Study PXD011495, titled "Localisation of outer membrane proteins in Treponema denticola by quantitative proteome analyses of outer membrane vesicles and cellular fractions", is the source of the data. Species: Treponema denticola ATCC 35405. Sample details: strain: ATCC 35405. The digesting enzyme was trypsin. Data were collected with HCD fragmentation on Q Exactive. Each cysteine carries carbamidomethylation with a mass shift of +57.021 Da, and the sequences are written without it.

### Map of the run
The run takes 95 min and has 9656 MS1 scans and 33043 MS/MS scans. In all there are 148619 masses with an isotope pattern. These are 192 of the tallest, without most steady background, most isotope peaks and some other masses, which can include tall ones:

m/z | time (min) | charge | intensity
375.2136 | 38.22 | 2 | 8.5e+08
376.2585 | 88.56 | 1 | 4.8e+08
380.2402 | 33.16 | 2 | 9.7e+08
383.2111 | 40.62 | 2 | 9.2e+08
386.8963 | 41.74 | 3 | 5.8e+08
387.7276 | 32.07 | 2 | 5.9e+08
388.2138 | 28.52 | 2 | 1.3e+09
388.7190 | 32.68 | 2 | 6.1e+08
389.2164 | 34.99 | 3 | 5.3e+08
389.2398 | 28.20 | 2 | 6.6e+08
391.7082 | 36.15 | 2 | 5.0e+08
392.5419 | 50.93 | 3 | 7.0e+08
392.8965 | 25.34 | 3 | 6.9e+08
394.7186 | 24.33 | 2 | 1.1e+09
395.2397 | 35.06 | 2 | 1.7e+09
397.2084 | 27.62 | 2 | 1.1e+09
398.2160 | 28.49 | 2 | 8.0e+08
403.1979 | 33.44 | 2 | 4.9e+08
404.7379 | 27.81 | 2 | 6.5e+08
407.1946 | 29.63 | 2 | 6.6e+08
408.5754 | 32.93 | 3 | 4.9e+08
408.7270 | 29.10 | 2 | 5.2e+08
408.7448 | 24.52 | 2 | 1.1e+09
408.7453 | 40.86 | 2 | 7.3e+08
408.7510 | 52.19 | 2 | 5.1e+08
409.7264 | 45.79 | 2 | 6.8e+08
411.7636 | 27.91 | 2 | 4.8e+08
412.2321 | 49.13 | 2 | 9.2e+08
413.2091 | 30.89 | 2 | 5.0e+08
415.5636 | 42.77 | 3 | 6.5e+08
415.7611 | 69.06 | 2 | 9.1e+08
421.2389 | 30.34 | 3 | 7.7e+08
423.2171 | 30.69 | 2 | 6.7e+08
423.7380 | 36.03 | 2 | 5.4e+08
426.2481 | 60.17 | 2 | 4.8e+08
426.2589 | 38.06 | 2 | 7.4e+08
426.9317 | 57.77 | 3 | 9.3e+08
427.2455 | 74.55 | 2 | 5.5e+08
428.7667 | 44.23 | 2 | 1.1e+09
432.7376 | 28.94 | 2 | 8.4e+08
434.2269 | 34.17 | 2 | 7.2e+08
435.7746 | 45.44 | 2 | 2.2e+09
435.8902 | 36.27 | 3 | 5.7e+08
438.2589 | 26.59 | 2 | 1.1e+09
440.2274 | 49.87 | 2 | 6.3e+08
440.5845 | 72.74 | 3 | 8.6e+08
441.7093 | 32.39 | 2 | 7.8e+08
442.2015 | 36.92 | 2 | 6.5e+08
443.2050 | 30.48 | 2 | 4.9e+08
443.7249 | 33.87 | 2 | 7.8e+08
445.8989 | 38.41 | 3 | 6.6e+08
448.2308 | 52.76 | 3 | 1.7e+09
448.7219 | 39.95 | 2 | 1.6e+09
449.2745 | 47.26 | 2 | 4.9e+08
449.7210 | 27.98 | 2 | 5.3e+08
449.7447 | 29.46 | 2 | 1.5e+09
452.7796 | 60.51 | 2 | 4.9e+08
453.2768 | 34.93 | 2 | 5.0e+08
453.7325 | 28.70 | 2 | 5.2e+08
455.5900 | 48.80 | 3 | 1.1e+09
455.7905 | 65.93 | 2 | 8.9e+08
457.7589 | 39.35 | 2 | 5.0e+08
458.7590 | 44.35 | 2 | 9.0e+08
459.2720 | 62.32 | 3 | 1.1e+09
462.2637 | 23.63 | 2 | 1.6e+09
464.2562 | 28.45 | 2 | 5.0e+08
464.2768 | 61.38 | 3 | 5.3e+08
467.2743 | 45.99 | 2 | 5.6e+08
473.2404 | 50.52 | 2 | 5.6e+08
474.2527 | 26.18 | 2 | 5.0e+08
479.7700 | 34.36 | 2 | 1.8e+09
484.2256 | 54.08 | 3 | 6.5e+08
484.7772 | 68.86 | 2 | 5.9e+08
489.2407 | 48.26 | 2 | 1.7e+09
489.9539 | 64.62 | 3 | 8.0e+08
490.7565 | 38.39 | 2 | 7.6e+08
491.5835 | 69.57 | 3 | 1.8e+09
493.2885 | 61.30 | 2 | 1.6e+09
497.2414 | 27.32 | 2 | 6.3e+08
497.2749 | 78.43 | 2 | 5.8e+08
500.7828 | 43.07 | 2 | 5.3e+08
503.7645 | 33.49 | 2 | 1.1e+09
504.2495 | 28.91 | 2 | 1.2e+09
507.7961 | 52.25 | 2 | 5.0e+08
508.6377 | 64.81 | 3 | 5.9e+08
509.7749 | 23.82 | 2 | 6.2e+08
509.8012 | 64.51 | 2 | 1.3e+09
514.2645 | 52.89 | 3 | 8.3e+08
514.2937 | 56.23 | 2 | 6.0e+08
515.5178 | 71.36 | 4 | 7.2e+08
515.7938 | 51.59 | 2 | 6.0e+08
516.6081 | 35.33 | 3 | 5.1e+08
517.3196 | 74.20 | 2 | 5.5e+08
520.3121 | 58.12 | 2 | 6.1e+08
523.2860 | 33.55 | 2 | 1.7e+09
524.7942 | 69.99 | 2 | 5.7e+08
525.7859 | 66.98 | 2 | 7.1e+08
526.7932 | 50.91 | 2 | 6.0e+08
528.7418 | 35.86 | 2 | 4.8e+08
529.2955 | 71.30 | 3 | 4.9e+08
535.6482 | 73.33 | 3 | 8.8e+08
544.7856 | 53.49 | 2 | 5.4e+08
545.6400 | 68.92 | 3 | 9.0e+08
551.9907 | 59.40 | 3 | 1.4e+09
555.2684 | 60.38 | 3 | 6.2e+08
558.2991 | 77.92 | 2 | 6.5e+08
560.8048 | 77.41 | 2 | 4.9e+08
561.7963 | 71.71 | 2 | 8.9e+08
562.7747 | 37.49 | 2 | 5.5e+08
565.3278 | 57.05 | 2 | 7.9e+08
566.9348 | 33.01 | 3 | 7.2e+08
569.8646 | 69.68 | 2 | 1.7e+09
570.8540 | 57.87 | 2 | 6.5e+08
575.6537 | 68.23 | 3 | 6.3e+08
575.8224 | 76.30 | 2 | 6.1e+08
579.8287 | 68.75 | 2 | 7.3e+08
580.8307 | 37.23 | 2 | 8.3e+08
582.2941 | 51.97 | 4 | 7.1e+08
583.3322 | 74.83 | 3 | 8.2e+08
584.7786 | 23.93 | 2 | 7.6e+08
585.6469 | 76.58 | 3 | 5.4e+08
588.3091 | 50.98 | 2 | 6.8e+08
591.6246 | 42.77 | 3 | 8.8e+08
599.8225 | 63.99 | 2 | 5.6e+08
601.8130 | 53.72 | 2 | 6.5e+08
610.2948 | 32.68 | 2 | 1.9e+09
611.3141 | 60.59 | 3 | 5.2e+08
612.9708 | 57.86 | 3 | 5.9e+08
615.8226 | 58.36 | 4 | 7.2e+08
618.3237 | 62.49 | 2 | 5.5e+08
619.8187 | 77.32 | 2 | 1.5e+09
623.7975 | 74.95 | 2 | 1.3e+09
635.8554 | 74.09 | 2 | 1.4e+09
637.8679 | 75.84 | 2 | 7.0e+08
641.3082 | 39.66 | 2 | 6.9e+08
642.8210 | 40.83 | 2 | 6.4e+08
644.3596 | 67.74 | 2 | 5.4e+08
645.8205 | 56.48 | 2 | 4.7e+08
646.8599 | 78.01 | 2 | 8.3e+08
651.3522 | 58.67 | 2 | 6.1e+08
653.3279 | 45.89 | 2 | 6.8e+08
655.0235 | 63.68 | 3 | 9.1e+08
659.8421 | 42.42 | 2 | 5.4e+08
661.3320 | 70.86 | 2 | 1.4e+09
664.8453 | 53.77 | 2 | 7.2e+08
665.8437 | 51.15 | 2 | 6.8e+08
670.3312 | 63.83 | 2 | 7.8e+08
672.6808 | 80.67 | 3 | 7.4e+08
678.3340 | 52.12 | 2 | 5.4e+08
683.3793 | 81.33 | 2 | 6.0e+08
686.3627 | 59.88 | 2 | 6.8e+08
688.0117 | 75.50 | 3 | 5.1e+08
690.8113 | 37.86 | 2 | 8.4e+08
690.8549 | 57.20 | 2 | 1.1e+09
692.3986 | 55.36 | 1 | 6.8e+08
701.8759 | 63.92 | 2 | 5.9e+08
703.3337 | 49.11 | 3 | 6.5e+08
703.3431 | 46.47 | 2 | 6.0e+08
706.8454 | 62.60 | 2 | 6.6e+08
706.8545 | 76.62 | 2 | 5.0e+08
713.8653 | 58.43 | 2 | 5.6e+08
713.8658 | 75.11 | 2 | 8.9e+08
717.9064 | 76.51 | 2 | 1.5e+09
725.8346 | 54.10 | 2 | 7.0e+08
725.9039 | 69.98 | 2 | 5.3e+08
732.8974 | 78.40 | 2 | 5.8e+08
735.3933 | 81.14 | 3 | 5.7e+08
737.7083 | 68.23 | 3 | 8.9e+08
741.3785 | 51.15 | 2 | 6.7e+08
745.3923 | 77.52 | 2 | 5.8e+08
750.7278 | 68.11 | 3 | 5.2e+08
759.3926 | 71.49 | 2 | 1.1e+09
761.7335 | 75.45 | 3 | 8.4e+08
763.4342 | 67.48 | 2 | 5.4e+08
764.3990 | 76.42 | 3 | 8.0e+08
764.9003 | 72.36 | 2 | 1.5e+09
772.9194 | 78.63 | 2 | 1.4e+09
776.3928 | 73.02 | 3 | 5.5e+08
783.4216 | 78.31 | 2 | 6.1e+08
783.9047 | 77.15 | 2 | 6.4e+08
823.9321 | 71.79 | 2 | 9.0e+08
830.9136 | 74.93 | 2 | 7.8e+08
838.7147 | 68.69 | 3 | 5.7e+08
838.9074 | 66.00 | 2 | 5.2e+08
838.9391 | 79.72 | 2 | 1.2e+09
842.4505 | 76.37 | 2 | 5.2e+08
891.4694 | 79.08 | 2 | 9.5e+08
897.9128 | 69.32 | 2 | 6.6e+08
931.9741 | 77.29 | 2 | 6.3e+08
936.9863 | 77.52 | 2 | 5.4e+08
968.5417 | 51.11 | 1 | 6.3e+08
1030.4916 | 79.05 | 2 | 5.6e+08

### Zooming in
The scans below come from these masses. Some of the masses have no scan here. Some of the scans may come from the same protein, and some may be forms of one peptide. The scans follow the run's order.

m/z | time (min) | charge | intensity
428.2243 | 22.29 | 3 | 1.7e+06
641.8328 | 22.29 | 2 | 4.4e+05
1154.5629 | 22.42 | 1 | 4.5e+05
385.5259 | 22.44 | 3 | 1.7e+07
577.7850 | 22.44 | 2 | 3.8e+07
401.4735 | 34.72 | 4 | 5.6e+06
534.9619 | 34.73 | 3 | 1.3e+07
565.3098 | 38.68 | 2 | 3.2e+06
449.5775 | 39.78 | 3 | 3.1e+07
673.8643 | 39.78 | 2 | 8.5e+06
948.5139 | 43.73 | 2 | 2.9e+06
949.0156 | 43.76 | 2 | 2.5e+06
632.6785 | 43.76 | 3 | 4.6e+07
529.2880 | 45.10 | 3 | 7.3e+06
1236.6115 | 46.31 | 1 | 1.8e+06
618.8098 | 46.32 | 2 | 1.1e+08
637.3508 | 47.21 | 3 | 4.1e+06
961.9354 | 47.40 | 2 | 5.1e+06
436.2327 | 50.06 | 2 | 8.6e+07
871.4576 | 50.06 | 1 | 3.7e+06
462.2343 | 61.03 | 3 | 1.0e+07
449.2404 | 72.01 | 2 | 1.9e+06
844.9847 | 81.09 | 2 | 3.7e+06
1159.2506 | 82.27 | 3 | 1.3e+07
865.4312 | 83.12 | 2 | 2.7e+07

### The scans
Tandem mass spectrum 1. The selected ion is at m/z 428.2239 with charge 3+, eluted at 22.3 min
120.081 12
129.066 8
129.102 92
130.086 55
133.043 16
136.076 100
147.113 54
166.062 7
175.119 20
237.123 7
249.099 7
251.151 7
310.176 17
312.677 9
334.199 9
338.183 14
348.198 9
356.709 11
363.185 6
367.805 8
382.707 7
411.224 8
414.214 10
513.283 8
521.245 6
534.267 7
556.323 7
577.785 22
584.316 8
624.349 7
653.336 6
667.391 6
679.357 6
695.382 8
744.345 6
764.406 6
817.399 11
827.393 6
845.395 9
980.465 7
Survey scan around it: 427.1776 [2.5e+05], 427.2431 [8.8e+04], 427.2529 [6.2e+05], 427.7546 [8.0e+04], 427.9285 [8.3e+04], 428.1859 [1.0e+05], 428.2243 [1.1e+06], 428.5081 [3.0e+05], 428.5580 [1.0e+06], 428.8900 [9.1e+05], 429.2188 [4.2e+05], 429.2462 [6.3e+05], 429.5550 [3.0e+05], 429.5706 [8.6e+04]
Top candidate: KLRENACTYK (99%)
Protein: Large ribosomal subunit protein uL10 (rplJ, Q73JJ5)
Identified fragments:
* 136.076 = Y immonium
* 129.102 = y1-18
* 130.086 = y1-17
* 147.113 = y1
* 577.785 = y9^2
* 310.176 = y2
* 133.043 = C(cam) immonium
* 356.709 = b6^2
* 312.677 = b5-17^2
* 348.198 = b6-17^2
* 411.224 = y3
* 695.382 = b6-17
* 624.349 = b5-17
* 521.245 = y8^2

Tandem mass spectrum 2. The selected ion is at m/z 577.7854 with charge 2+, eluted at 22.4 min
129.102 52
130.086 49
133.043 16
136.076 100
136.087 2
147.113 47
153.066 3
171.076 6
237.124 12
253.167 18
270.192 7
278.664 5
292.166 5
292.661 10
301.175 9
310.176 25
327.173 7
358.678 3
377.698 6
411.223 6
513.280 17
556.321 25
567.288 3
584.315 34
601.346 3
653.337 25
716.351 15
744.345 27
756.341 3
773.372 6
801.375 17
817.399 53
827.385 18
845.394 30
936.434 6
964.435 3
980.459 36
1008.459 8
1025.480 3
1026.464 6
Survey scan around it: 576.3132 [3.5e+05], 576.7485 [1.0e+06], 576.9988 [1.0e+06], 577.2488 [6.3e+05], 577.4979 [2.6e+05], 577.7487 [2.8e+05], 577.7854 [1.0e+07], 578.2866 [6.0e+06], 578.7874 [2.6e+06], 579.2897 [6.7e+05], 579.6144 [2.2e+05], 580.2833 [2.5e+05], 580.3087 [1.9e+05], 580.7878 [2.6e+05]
Relative to scan 1, the neutral mass is about 128.09 Da lighter. Recurring here: scan 1's y1, y2 and y3. Moved by the same mass, divided by the ion's charge: that scan's b6^2 to 292.661 (b5^2 here).
Top candidate: LRENACTYK (99%)
Protein: Large ribosomal subunit protein uL10 (rplJ, Q73JJ5)
Identified fragments:
* 136.076 = Y immonium
* 817.399 = a7
* 129.102 = y1-18
* 130.086 = y1-17
* 147.113 = y1
* 980.459 = a8
* 584.315 = b5
* 845.394 = b7
* 744.345 = b6
* 310.176 = y2
* 556.321 = a5
* 827.385 = b7-18
* 253.167 = b2-17
* 513.280 = b4
* 133.043 = C(cam) immonium
* 716.351 = a6
* 292.661 = b5^2
* 1008.459 = b8
* 270.192 = b2
* 411.223 = y3
* 292.166 = y2-18
* 567.288 = b5-17
* 756.341 = y6

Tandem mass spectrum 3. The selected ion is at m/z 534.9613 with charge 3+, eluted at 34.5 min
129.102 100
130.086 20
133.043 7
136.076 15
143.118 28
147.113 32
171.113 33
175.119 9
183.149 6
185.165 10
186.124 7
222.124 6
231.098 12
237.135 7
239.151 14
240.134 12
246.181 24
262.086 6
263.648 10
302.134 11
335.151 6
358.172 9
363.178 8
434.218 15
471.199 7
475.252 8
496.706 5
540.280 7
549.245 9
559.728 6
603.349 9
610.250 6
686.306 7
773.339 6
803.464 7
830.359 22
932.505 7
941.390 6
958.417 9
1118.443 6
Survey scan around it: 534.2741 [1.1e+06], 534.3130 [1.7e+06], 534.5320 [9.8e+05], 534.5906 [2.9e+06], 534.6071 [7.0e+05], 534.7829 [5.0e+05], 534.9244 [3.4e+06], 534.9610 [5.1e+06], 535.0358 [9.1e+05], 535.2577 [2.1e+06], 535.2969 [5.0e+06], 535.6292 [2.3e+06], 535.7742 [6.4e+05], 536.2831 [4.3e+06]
Top candidate: QKTEAIESIKNDVK (90%)
Protein: Large ribosomal subunit protein uL10 (rplJ, Q73JJ5)
Identified fragments:
* 129.102 = y1-18
* 147.113 = y1
* 246.181 = y2
* 130.086 = y1-17
* 239.151 = b2-18
* 240.134 = b2-17
* 302.134 = int TEA
* 603.349 = y5
* 358.172 = int KND
* 475.252 = y4
* 803.464 = y7
* 932.505 = y8
* 540.280 = b5-18

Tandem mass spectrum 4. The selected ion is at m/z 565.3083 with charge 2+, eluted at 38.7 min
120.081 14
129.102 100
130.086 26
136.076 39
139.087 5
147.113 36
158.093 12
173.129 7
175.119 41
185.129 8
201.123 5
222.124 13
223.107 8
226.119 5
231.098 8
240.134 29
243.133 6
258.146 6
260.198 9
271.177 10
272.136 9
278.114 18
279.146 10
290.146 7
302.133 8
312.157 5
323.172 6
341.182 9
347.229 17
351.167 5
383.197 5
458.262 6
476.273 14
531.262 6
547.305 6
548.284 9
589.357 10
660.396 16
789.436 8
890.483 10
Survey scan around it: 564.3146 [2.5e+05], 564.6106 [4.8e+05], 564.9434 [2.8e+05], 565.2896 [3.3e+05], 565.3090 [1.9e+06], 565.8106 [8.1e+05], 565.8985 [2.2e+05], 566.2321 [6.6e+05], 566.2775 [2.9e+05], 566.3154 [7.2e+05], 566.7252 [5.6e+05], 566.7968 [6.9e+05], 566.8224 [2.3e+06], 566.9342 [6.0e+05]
Top candidate: (-17.03)-QKTEAIESIK (99%)
Protein: Large ribosomal subunit protein uL10 (rplJ, Q73JJ5)
Identified fragments:
* 129.102 = y1-18
* 147.113 = y1
* 240.134 = b2
* 130.086 = y1-17
* 347.229 = y3
* 660.396 = y6
* 476.273 = y4
* 222.124 = b2-18
* 890.483 = y8
* 589.357 = y5
* 341.182 = b3
* 260.198 = y2
* 789.436 = y7
* 223.107 = b2-17
* 302.133 = int TEA
* 458.262 = y4-18
* 323.172 = b3-18
* 383.197 = b7-18^2

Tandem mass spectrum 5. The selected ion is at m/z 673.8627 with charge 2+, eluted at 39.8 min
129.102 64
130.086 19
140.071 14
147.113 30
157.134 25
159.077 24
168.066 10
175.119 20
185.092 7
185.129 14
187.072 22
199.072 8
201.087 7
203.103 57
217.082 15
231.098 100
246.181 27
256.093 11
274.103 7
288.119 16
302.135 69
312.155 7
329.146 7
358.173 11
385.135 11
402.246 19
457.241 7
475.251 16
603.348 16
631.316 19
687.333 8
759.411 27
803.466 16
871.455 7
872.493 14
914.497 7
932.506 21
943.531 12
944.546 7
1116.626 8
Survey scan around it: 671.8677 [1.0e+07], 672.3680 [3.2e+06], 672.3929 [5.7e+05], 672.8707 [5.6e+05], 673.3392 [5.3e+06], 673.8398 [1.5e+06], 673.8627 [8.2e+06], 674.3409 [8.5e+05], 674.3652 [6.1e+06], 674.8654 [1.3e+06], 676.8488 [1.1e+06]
Compared with scan 3, this peptide measures about 256.15 Da lighter. Shared peaks include scan 3's y1, y2, y4, y5, y7 and y8.
Top candidate: TEAIESIKNDVK (99%)
Protein: Large ribosomal subunit protein uL10 (rplJ, Q73JJ5)
Identified fragments:
* 231.098 = b2
* 302.135 = b3
* 129.102 = y1-18
* 203.103 = a2
* 147.113 = y1
* 246.181 = y2
* 157.134 = int AI-28
* 932.506 = y8
* 130.086 = y1-17
* 603.348 = y5
* 475.251 = y4
* 803.466 = y7
* 217.082 = int ES
* 185.129 = int AI
* 358.173 = int KND
* 199.072 = int ES-18
* 1116.626 = y10
* 457.241 = y4-18
* 201.087 = int EA
* 914.497 = y8-18
* 329.146 = int NDV

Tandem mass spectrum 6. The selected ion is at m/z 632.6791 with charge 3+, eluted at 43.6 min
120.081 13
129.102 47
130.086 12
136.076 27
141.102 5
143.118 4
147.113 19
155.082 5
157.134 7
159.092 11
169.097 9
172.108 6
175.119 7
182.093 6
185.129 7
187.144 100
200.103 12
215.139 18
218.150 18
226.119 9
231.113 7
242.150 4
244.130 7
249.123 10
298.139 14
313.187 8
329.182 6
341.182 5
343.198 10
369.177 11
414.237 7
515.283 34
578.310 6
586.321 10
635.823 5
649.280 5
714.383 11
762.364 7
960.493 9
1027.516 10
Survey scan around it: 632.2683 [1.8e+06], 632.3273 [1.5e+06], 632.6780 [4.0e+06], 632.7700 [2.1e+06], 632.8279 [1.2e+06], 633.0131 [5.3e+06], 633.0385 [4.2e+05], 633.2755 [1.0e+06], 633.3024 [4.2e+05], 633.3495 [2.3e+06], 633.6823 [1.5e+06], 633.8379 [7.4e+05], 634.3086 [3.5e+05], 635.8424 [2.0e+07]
Top candidate: TLQAIVDKGGAQGAAPAEAK (99%)
Protein: Large ribosomal subunit protein uL10 (rplJ, Q73JJ5)
Identified fragments:
* 187.144 = a2
* 129.102 = y1-18
* 515.283 = y5
* 147.113 = y1
* 215.139 = b2
* 218.150 = y2
* 298.139 = int PAE
* 130.086 = y1-17
* 200.103 = int QA
* 714.383 = y8
* 369.177 = int APAE
* 1027.516 = y12
* 586.321 = y6
* 343.198 = b3
* 169.097 = int AP
* 313.187 = int LQA
* 244.130 = int DK
* 185.129 = int AI
* 414.237 = b4
* 157.134 = int AI-28
* 329.182 = y7^2
* 172.108 = int QA-28
* 578.310 = y13^2
* 141.102 = int AP-28
* 635.823 = y14^2
* 242.150 = int LQ

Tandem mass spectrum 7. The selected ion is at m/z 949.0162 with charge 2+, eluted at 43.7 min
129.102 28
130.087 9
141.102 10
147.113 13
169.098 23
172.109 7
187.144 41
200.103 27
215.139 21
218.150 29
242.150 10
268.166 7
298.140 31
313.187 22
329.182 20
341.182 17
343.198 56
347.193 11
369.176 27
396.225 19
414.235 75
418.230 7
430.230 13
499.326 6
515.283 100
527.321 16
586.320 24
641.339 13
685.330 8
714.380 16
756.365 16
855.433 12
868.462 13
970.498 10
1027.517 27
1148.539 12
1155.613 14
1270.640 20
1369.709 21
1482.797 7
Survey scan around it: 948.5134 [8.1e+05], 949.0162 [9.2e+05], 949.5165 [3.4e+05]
Top candidate: TLQAIVDKGGAQGAAPAEAK selected as M+1 (99%)
Protein: Large ribosomal subunit protein uL10 (rplJ, Q73JJ5)
Identified fragments:
* 515.283 = y5
* 414.235 = b4
* 343.198 = b3
* 187.144 = a2
* 298.140 = int PAE
* 218.150 = y2
* 129.102 = y1-18
* 200.103 = int QA
* 1027.517 = y12
* 369.176 = int APAE
* 586.320 = y6
* 169.098 = int AP
* 313.187 = int LQA
* 215.139 = b2
* 1369.709 = y15
* 1270.640 = y14
* 329.182 = y3-18
* 396.225 = b4-18
* 714.380 = y8
* 527.321 = b5
* 1155.613 = y13
* 147.113 = y1
* 347.193 = y3
* 242.150 = int LQ
* 141.102 = int AP-28
* 970.498 = y11
* 130.087 = y1-17
* 1482.797 = y16
* 172.109 = int QA-28
* 418.230 = y4
* 499.326 = a5

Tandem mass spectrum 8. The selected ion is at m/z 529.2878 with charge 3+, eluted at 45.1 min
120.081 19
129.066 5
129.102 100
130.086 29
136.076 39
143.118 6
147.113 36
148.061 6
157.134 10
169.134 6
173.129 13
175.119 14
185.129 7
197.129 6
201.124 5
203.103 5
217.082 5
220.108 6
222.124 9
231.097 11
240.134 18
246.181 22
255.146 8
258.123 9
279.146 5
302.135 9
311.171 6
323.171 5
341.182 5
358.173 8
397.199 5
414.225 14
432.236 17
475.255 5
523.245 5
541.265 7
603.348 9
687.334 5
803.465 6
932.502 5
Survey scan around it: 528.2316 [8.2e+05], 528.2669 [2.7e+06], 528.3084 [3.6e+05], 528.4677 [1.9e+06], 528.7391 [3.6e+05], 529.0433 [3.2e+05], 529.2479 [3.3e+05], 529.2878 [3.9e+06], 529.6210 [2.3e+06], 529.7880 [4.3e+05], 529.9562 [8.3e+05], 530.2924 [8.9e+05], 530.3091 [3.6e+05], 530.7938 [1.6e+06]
Compared with scan 3, this peptide measures about 17.02 Da lighter. Recurring here: scan 3's y1, y2, y4, y5, y7 and y8.
Top candidate: (-17.03)-QKTEAIESIKNDVK (99%)
Protein: Large ribosomal subunit protein uL10 (rplJ, Q73JJ5)
Identified fragments:
* 129.102 = y1-18
* 147.113 = y1
* 130.086 = y1-17
* 246.181 = y2
* 240.134 = b2
* 302.135 = int TEA
* 603.348 = y5
* 222.124 = b2-18
* 358.173 = int KND
* 541.265 = b5
* 803.465 = y7
* 932.502 = y8
* 323.171 = b3-18
* 475.255 = y4
* 341.182 = b3
* 523.245 = b5-18

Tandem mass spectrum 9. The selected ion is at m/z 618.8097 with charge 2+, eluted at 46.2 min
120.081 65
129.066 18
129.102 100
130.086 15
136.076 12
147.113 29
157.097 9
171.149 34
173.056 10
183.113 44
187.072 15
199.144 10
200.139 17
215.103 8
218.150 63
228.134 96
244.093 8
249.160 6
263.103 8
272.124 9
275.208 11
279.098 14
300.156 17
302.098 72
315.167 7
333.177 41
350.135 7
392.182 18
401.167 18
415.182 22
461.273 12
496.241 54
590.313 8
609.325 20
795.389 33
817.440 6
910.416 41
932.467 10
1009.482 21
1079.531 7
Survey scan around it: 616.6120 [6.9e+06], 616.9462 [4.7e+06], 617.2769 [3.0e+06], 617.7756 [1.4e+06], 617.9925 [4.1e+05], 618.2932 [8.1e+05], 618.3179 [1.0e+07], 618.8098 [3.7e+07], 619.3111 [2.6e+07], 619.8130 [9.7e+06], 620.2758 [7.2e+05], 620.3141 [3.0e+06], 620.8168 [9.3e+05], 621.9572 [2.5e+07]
Top candidate: GAVVDGEIYDAK (99%)
Protein: Large ribosomal subunit protein uL10 (rplJ, Q73JJ5)
Identified fragments:
* 129.102 = y1-18
* 228.134 = b3
* 302.098 = int DGE
* 218.150 = y2
* 496.241 = y4
* 333.177 = y3
* 910.416 = y8
* 171.149 = int VV-28
* 795.389 = y7
* 147.113 = y1
* 415.182 = int DGEI
* 1009.482 = y9
* 609.325 = y5
* 392.182 = int IYD
* 129.066 = b2
* 401.167 = int VDGE
* 200.139 = a3
* 300.156 = int GEI
* 187.072 = int GE
* 130.086 = y1-17
* 279.098 = int YD
* 136.076 = Y immonium
* 199.144 = int VV
* 173.056 = int DG
* 272.124 = int VDG
* 215.103 = int VD
* 315.167 = y3-18
* 350.135 = int YDA

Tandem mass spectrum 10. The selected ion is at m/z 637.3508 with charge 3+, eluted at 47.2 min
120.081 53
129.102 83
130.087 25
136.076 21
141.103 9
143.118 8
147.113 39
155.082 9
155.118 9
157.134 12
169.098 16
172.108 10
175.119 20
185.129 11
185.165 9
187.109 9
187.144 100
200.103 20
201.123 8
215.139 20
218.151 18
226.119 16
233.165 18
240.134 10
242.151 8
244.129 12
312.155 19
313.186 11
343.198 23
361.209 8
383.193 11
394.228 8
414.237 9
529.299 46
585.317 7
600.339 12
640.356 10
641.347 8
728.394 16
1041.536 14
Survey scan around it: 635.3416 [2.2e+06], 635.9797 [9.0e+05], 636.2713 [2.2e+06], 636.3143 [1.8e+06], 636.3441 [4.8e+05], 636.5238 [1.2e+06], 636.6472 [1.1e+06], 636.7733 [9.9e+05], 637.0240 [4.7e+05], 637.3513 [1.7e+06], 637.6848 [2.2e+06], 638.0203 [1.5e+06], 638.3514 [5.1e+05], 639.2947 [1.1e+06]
Against scan 6, the neutral mass is about 14.02 Da heavier. Shared peaks include scan 6's b2, b3, b4, y1 and y2. Shifted by that mass, divided by the ion's charge: scan 6's y5 to 529.299, y6 to 600.339, y8 to 728.394, y12 to 1041.536, y13^2 to 585.317.
Top candidate: TLQAIVDKGGAQGAAPAE(+14.02)AK (90%)
Protein: Large ribosomal subunit protein uL10 (rplJ, Q73JJ5)
Identified fragments:
* 187.144 = a2
* 129.102 = y1-18
* 529.299 = y5
* 147.113 = y1
* 130.087 = y1-17
* 343.198 = b3
* 215.139 = b2
* 200.103 = int QA
* 312.155 = int PAE(+14.02)
* 218.151 = y2
* 169.098 = int AP
* 728.394 = y8
* 1041.536 = y12
* 157.134 = int AI-28
* 244.129 = int DK
* 600.339 = y6
* 313.186 = int LQA
* 185.129 = int AI
* 383.193 = int APAE(+14.02)
* 172.108 = int QA-28
* 240.134 = int AAP
* 141.103 = int AP-28
* 414.237 = b4
* 242.151 = int LQ
* 201.123 = y2-17
* 361.209 = y3
* 585.317 = y13^2

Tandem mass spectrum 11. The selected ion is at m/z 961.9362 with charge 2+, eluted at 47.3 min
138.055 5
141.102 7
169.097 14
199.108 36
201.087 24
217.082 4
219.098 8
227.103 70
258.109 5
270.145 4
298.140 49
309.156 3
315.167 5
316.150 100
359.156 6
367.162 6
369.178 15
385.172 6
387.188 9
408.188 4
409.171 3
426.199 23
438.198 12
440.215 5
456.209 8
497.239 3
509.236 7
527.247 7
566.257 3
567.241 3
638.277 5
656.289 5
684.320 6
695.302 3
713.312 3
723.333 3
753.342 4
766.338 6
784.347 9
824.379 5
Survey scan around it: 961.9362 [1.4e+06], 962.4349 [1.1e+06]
Top candidate: AADTPAEQPAESAPEAAPEA (99%)
Protein: Large ribosomal subunit protein uL10 (rplJ, Q73JJ5)
Identified fragments:
* 316.150 = y3
* 227.103 = int PE
* 298.140 = y3-18
* 199.108 = int TP
* 201.087 = y2-18
* 426.199 = int PAEQ
* 369.178 = y4-18
* 169.097 = int PA
* 438.198 = b5-18
* 784.347 = b8
* 387.188 = y4
* 219.098 = y2
* 456.209 = b5
* 509.236 = b6-18
* 141.102 = int PA-28
* 527.247 = b6
* 766.338 = b8-18
* 359.156 = b4
* 684.320 = y7
* 385.172 = int ADTP
* 824.379 = y9-18
* 638.277 = b7-18
* 258.109 = b3
* 656.289 = b7
* 440.215 = y5-18
* 270.145 = int TPA
* 217.082 = int DT

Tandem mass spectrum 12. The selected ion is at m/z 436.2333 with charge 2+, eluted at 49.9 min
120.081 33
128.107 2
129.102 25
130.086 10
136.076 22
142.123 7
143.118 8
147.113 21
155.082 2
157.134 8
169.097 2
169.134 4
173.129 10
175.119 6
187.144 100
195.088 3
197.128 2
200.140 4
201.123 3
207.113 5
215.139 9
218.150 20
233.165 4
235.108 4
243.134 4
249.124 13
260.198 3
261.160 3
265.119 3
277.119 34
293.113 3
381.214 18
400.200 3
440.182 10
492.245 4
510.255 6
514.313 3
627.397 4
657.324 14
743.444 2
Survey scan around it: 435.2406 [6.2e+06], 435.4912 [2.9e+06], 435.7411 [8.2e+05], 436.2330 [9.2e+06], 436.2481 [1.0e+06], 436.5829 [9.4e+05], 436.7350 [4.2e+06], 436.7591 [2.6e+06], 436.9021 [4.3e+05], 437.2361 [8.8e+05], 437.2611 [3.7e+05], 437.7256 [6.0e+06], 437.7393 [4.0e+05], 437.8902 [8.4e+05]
Top candidate: TLFEYAK (99%)
Protein: Large ribosomal subunit protein uL10 (rplJ, Q73JJ5)
Identified fragments:
* 187.144 = a2
* 277.119 = int FE
* 120.081 = F immonium
* 129.102 = y1-18
* 136.076 = Y immonium
* 147.113 = y1
* 218.150 = y2
* 381.214 = y3
* 657.324 = y5
* 249.124 = int FE-28
* 130.086 = y1-17
* 440.182 = int FEY
* 215.139 = b2
* 510.255 = y4
* 207.113 = int YA-28
* 492.245 = y4-18
* 235.108 = int YA
* 200.140 = y2-18
* 233.165 = int LF-28
* 265.119 = int EY-28
* 261.160 = int LF
* 293.113 = int EY
* 201.123 = y2-17
* 197.128 = b2-18

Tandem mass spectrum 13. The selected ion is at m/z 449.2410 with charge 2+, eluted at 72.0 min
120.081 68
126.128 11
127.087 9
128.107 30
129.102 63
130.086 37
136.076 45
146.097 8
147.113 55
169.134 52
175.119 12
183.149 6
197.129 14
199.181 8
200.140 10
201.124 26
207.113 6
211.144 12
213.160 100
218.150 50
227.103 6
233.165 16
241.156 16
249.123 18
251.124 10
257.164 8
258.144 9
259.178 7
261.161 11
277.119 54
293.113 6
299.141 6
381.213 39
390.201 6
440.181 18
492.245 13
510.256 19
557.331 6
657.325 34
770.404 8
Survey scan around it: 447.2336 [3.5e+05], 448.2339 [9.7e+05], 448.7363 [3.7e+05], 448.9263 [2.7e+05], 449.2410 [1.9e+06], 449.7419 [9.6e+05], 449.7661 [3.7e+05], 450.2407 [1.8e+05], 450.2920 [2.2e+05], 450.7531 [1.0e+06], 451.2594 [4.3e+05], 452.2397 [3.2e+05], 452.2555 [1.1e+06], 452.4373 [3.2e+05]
Against scan 12, this peptide measures about 26.02 Da heavier. Shared peaks include scan 12's y1, y2, y3, y4 and y5. Moved by the same mass: that scan's b2 to 241.156.
Top candidate: (+26.02)-TLFEYAK (90%)
Protein: Large ribosomal subunit protein uL10 (rplJ, Q73JJ5)
Identified fragments:
* 213.160 = a2
* 120.081 = F immonium
* 129.102 = y1-18
* 147.113 = y1
* 277.119 = int FE
* 218.150 = y2
* 136.076 = Y immonium
* 381.213 = y3
* 130.086 = y1-17
* 657.325 = y5
* 201.124 = y2-17
* 510.256 = y4
* 440.181 = int FEY
* 249.123 = int FE-28
* 241.156 = b2
* 233.165 = int LF-28
* 492.245 = y4-18
* 261.161 = int LF
* 200.140 = y2-18
* 770.404 = y6
* 293.113 = int EY
* 390.201 = int LFE

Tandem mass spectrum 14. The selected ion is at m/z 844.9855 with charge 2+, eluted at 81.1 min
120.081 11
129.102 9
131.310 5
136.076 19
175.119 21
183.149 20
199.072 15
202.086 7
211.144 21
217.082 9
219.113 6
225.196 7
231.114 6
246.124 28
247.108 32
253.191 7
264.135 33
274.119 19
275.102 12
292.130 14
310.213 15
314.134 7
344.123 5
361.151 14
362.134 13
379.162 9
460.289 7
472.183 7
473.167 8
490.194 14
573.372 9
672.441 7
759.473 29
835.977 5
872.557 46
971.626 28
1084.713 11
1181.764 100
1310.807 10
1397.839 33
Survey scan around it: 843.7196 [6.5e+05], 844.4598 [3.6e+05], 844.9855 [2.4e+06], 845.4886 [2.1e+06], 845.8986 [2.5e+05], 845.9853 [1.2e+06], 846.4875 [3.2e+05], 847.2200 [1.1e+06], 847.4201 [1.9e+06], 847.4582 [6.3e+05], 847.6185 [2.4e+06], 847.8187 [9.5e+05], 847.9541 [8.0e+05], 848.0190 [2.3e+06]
Top candidate: QYSEPLVLSVITALR (99%)
Protein: HEAT repeat domain-containing protein (TDE_1319, Q73N37)
Identified fragments:
* 1181.764 = y11
* 872.557 = y8
* 264.135 = a2
* 1397.839 = y13
* 759.473 = y7
* 971.626 = y9
* 211.144 = int PL
* 175.119 = y1
* 183.149 = int PL-28
* 136.076 = Y immonium
* 274.119 = b2-18
* 199.072 = int SE-18
* 310.213 = int PLV
* 292.130 = b2
* 490.194 = b4-18
* 361.151 = b3-18
* 362.134 = b3-17
* 275.102 = b2-17
* 1084.713 = y10
* 1310.807 = y12
* 217.082 = int SE
* 379.162 = b3
* 573.372 = y5
* 314.134 = int SEP
* 672.441 = y6
* 460.289 = y4
* 835.977 = precursor-18^2

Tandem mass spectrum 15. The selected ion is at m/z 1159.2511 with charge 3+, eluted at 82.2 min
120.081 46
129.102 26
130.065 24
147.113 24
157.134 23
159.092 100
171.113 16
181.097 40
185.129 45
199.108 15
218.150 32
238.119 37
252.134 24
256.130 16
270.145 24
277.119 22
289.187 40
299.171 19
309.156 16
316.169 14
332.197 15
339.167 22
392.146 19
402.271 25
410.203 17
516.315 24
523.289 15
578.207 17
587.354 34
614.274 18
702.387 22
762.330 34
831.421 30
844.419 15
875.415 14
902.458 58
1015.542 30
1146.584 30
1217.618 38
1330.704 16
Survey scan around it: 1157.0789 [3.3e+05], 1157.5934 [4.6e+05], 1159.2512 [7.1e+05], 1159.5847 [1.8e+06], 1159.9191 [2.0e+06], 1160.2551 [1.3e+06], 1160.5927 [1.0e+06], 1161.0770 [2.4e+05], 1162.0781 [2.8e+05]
Top candidate: IAFEDADIKDVDSWLTGPTALAMIAEDANLAAK (99%)
Protein: Large ribosomal subunit protein uL10 (rplJ, Q73JJ5)
Identified fragments:
* 159.092 = W immonium
* 902.458 = y9
* 120.081 = F immonium
* 185.129 = b2
* 289.187 = y3
* 181.097 = int PT-18
* 238.119 = int TGP-18
* 587.354 = y6
* 762.330 = b7
* 218.150 = y2
* 1015.542 = y10
* 1146.584 = y11
* 831.421 = y8
* 129.102 = y1-18
* 402.271 = y4
* 516.315 = y5
* 147.113 = y1
* 270.145 = int PTA
* 252.134 = int PTA-18
* 157.134 = a2
* 277.119 = int FE
* 299.171 = int ANL
* 392.146 = int FED
* 1330.704 = y13
* 171.113 = int PT-28
* 256.130 = int TGP
* 199.108 = int PT
* 332.197 = b3
* 875.415 = b8
* 316.169 = int LAM

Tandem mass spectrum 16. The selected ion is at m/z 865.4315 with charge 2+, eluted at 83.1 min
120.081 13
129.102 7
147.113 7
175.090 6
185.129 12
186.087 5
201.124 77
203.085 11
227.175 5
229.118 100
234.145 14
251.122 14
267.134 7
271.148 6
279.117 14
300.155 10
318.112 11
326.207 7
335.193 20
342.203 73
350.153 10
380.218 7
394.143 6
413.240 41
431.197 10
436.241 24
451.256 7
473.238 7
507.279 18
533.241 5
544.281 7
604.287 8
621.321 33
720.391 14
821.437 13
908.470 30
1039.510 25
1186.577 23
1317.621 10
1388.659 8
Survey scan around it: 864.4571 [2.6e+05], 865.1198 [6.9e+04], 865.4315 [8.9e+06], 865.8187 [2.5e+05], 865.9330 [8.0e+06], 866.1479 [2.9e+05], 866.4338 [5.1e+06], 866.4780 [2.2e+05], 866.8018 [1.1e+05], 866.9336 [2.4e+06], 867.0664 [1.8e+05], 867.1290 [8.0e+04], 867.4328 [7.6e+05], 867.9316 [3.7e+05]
Top candidate: DLIAMFMSTVNATTSK (99%)
Protein: Large ribosomal subunit protein uL10 (rplJ, Q73JJ5)
Identified fragments:
* 229.118 = b2
* 201.124 = a2
* 342.203 = b3
* 413.240 = b4
* 621.321 = y6
* 908.470 = y9
* 1039.510 = y10
* 436.241 = y4
* 1186.577 = y11
* 335.193 = y3
* 507.279 = y5
* 720.391 = y7
* 234.145 = y2
* 251.122 = int MF-28
* 279.117 = int MF
* 120.081 = F immonium
* 821.437 = y8
* 185.129 = int IA
* 203.085 = int AM
* 350.153 = int AMF
* 1317.621 = y12
* 1388.659 = y13
* 129.102 = y1-18
* 147.113 = y1
* 544.281 = b5
* 175.090 = int AM-28
* 186.087 = int NA
* 227.175 = int LI

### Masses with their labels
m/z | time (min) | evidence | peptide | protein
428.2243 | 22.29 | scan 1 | KLRENACTYK | rplJ
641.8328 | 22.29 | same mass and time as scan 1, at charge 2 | KLRENACTYK | rplJ
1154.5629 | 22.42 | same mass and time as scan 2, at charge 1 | LRENACTYK | rplJ
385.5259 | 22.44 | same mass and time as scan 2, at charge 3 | LRENACTYK | rplJ
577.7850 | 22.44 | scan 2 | LRENACTYK | rplJ
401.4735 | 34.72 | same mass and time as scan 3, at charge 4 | QKTEAIESIKNDVK | rplJ
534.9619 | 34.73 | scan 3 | QKTEAIESIKNDVK | rplJ
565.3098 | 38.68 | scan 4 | (-17.03)-QKTEAIESIK | rplJ
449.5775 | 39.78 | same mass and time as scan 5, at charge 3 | TEAIESIKNDVK | rplJ
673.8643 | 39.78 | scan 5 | TEAIESIKNDVK | rplJ
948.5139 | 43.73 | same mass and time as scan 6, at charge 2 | TLQAIVDKGGAQGAAPAEAK | rplJ
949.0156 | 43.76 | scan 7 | TLQAIVDKGGAQGAAPAEAK selected as M+1 | rplJ
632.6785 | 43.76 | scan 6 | TLQAIVDKGGAQGAAPAEAK | rplJ
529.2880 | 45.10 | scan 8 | (-17.03)-QKTEAIESIKNDVK | rplJ
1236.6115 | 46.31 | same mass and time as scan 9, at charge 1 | GAVVDGEIYDAK | rplJ
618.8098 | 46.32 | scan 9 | GAVVDGEIYDAK | rplJ
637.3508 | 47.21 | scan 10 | TLQAIVDKGGAQGAAPAE(+14.02)AK | rplJ
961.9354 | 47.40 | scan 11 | AADTPAEQPAESAPEAAPEA | rplJ
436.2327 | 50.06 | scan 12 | TLFEYAK | rplJ
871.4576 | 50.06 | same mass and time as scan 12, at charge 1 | TLFEYAK | rplJ
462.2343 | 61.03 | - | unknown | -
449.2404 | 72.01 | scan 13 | (+26.02)-TLFEYAK | rplJ
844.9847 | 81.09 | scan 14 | QYSEPLVLSVITALR | HEAT repeat domain-containing protein (Q73N37)
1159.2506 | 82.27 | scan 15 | IAFEDADIKDVDSWLTGPTALAMIAEDANLAAK | rplJ
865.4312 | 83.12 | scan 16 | DLIAMFMSTVNATTSK | rplJ

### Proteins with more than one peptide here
- Scans 1, 2, 3, 4, 5, 6, 7, 8, 9, 10, 11, 12, 13, 15 and 16: 11 peptides of Large ribosomal subunit protein uL10 (rplJ, Q73JJ5). These scans cover residues 11-24, 48-57, 66-105, 114-125, 138-153, 157-176 and 186-205 of its 205 residues.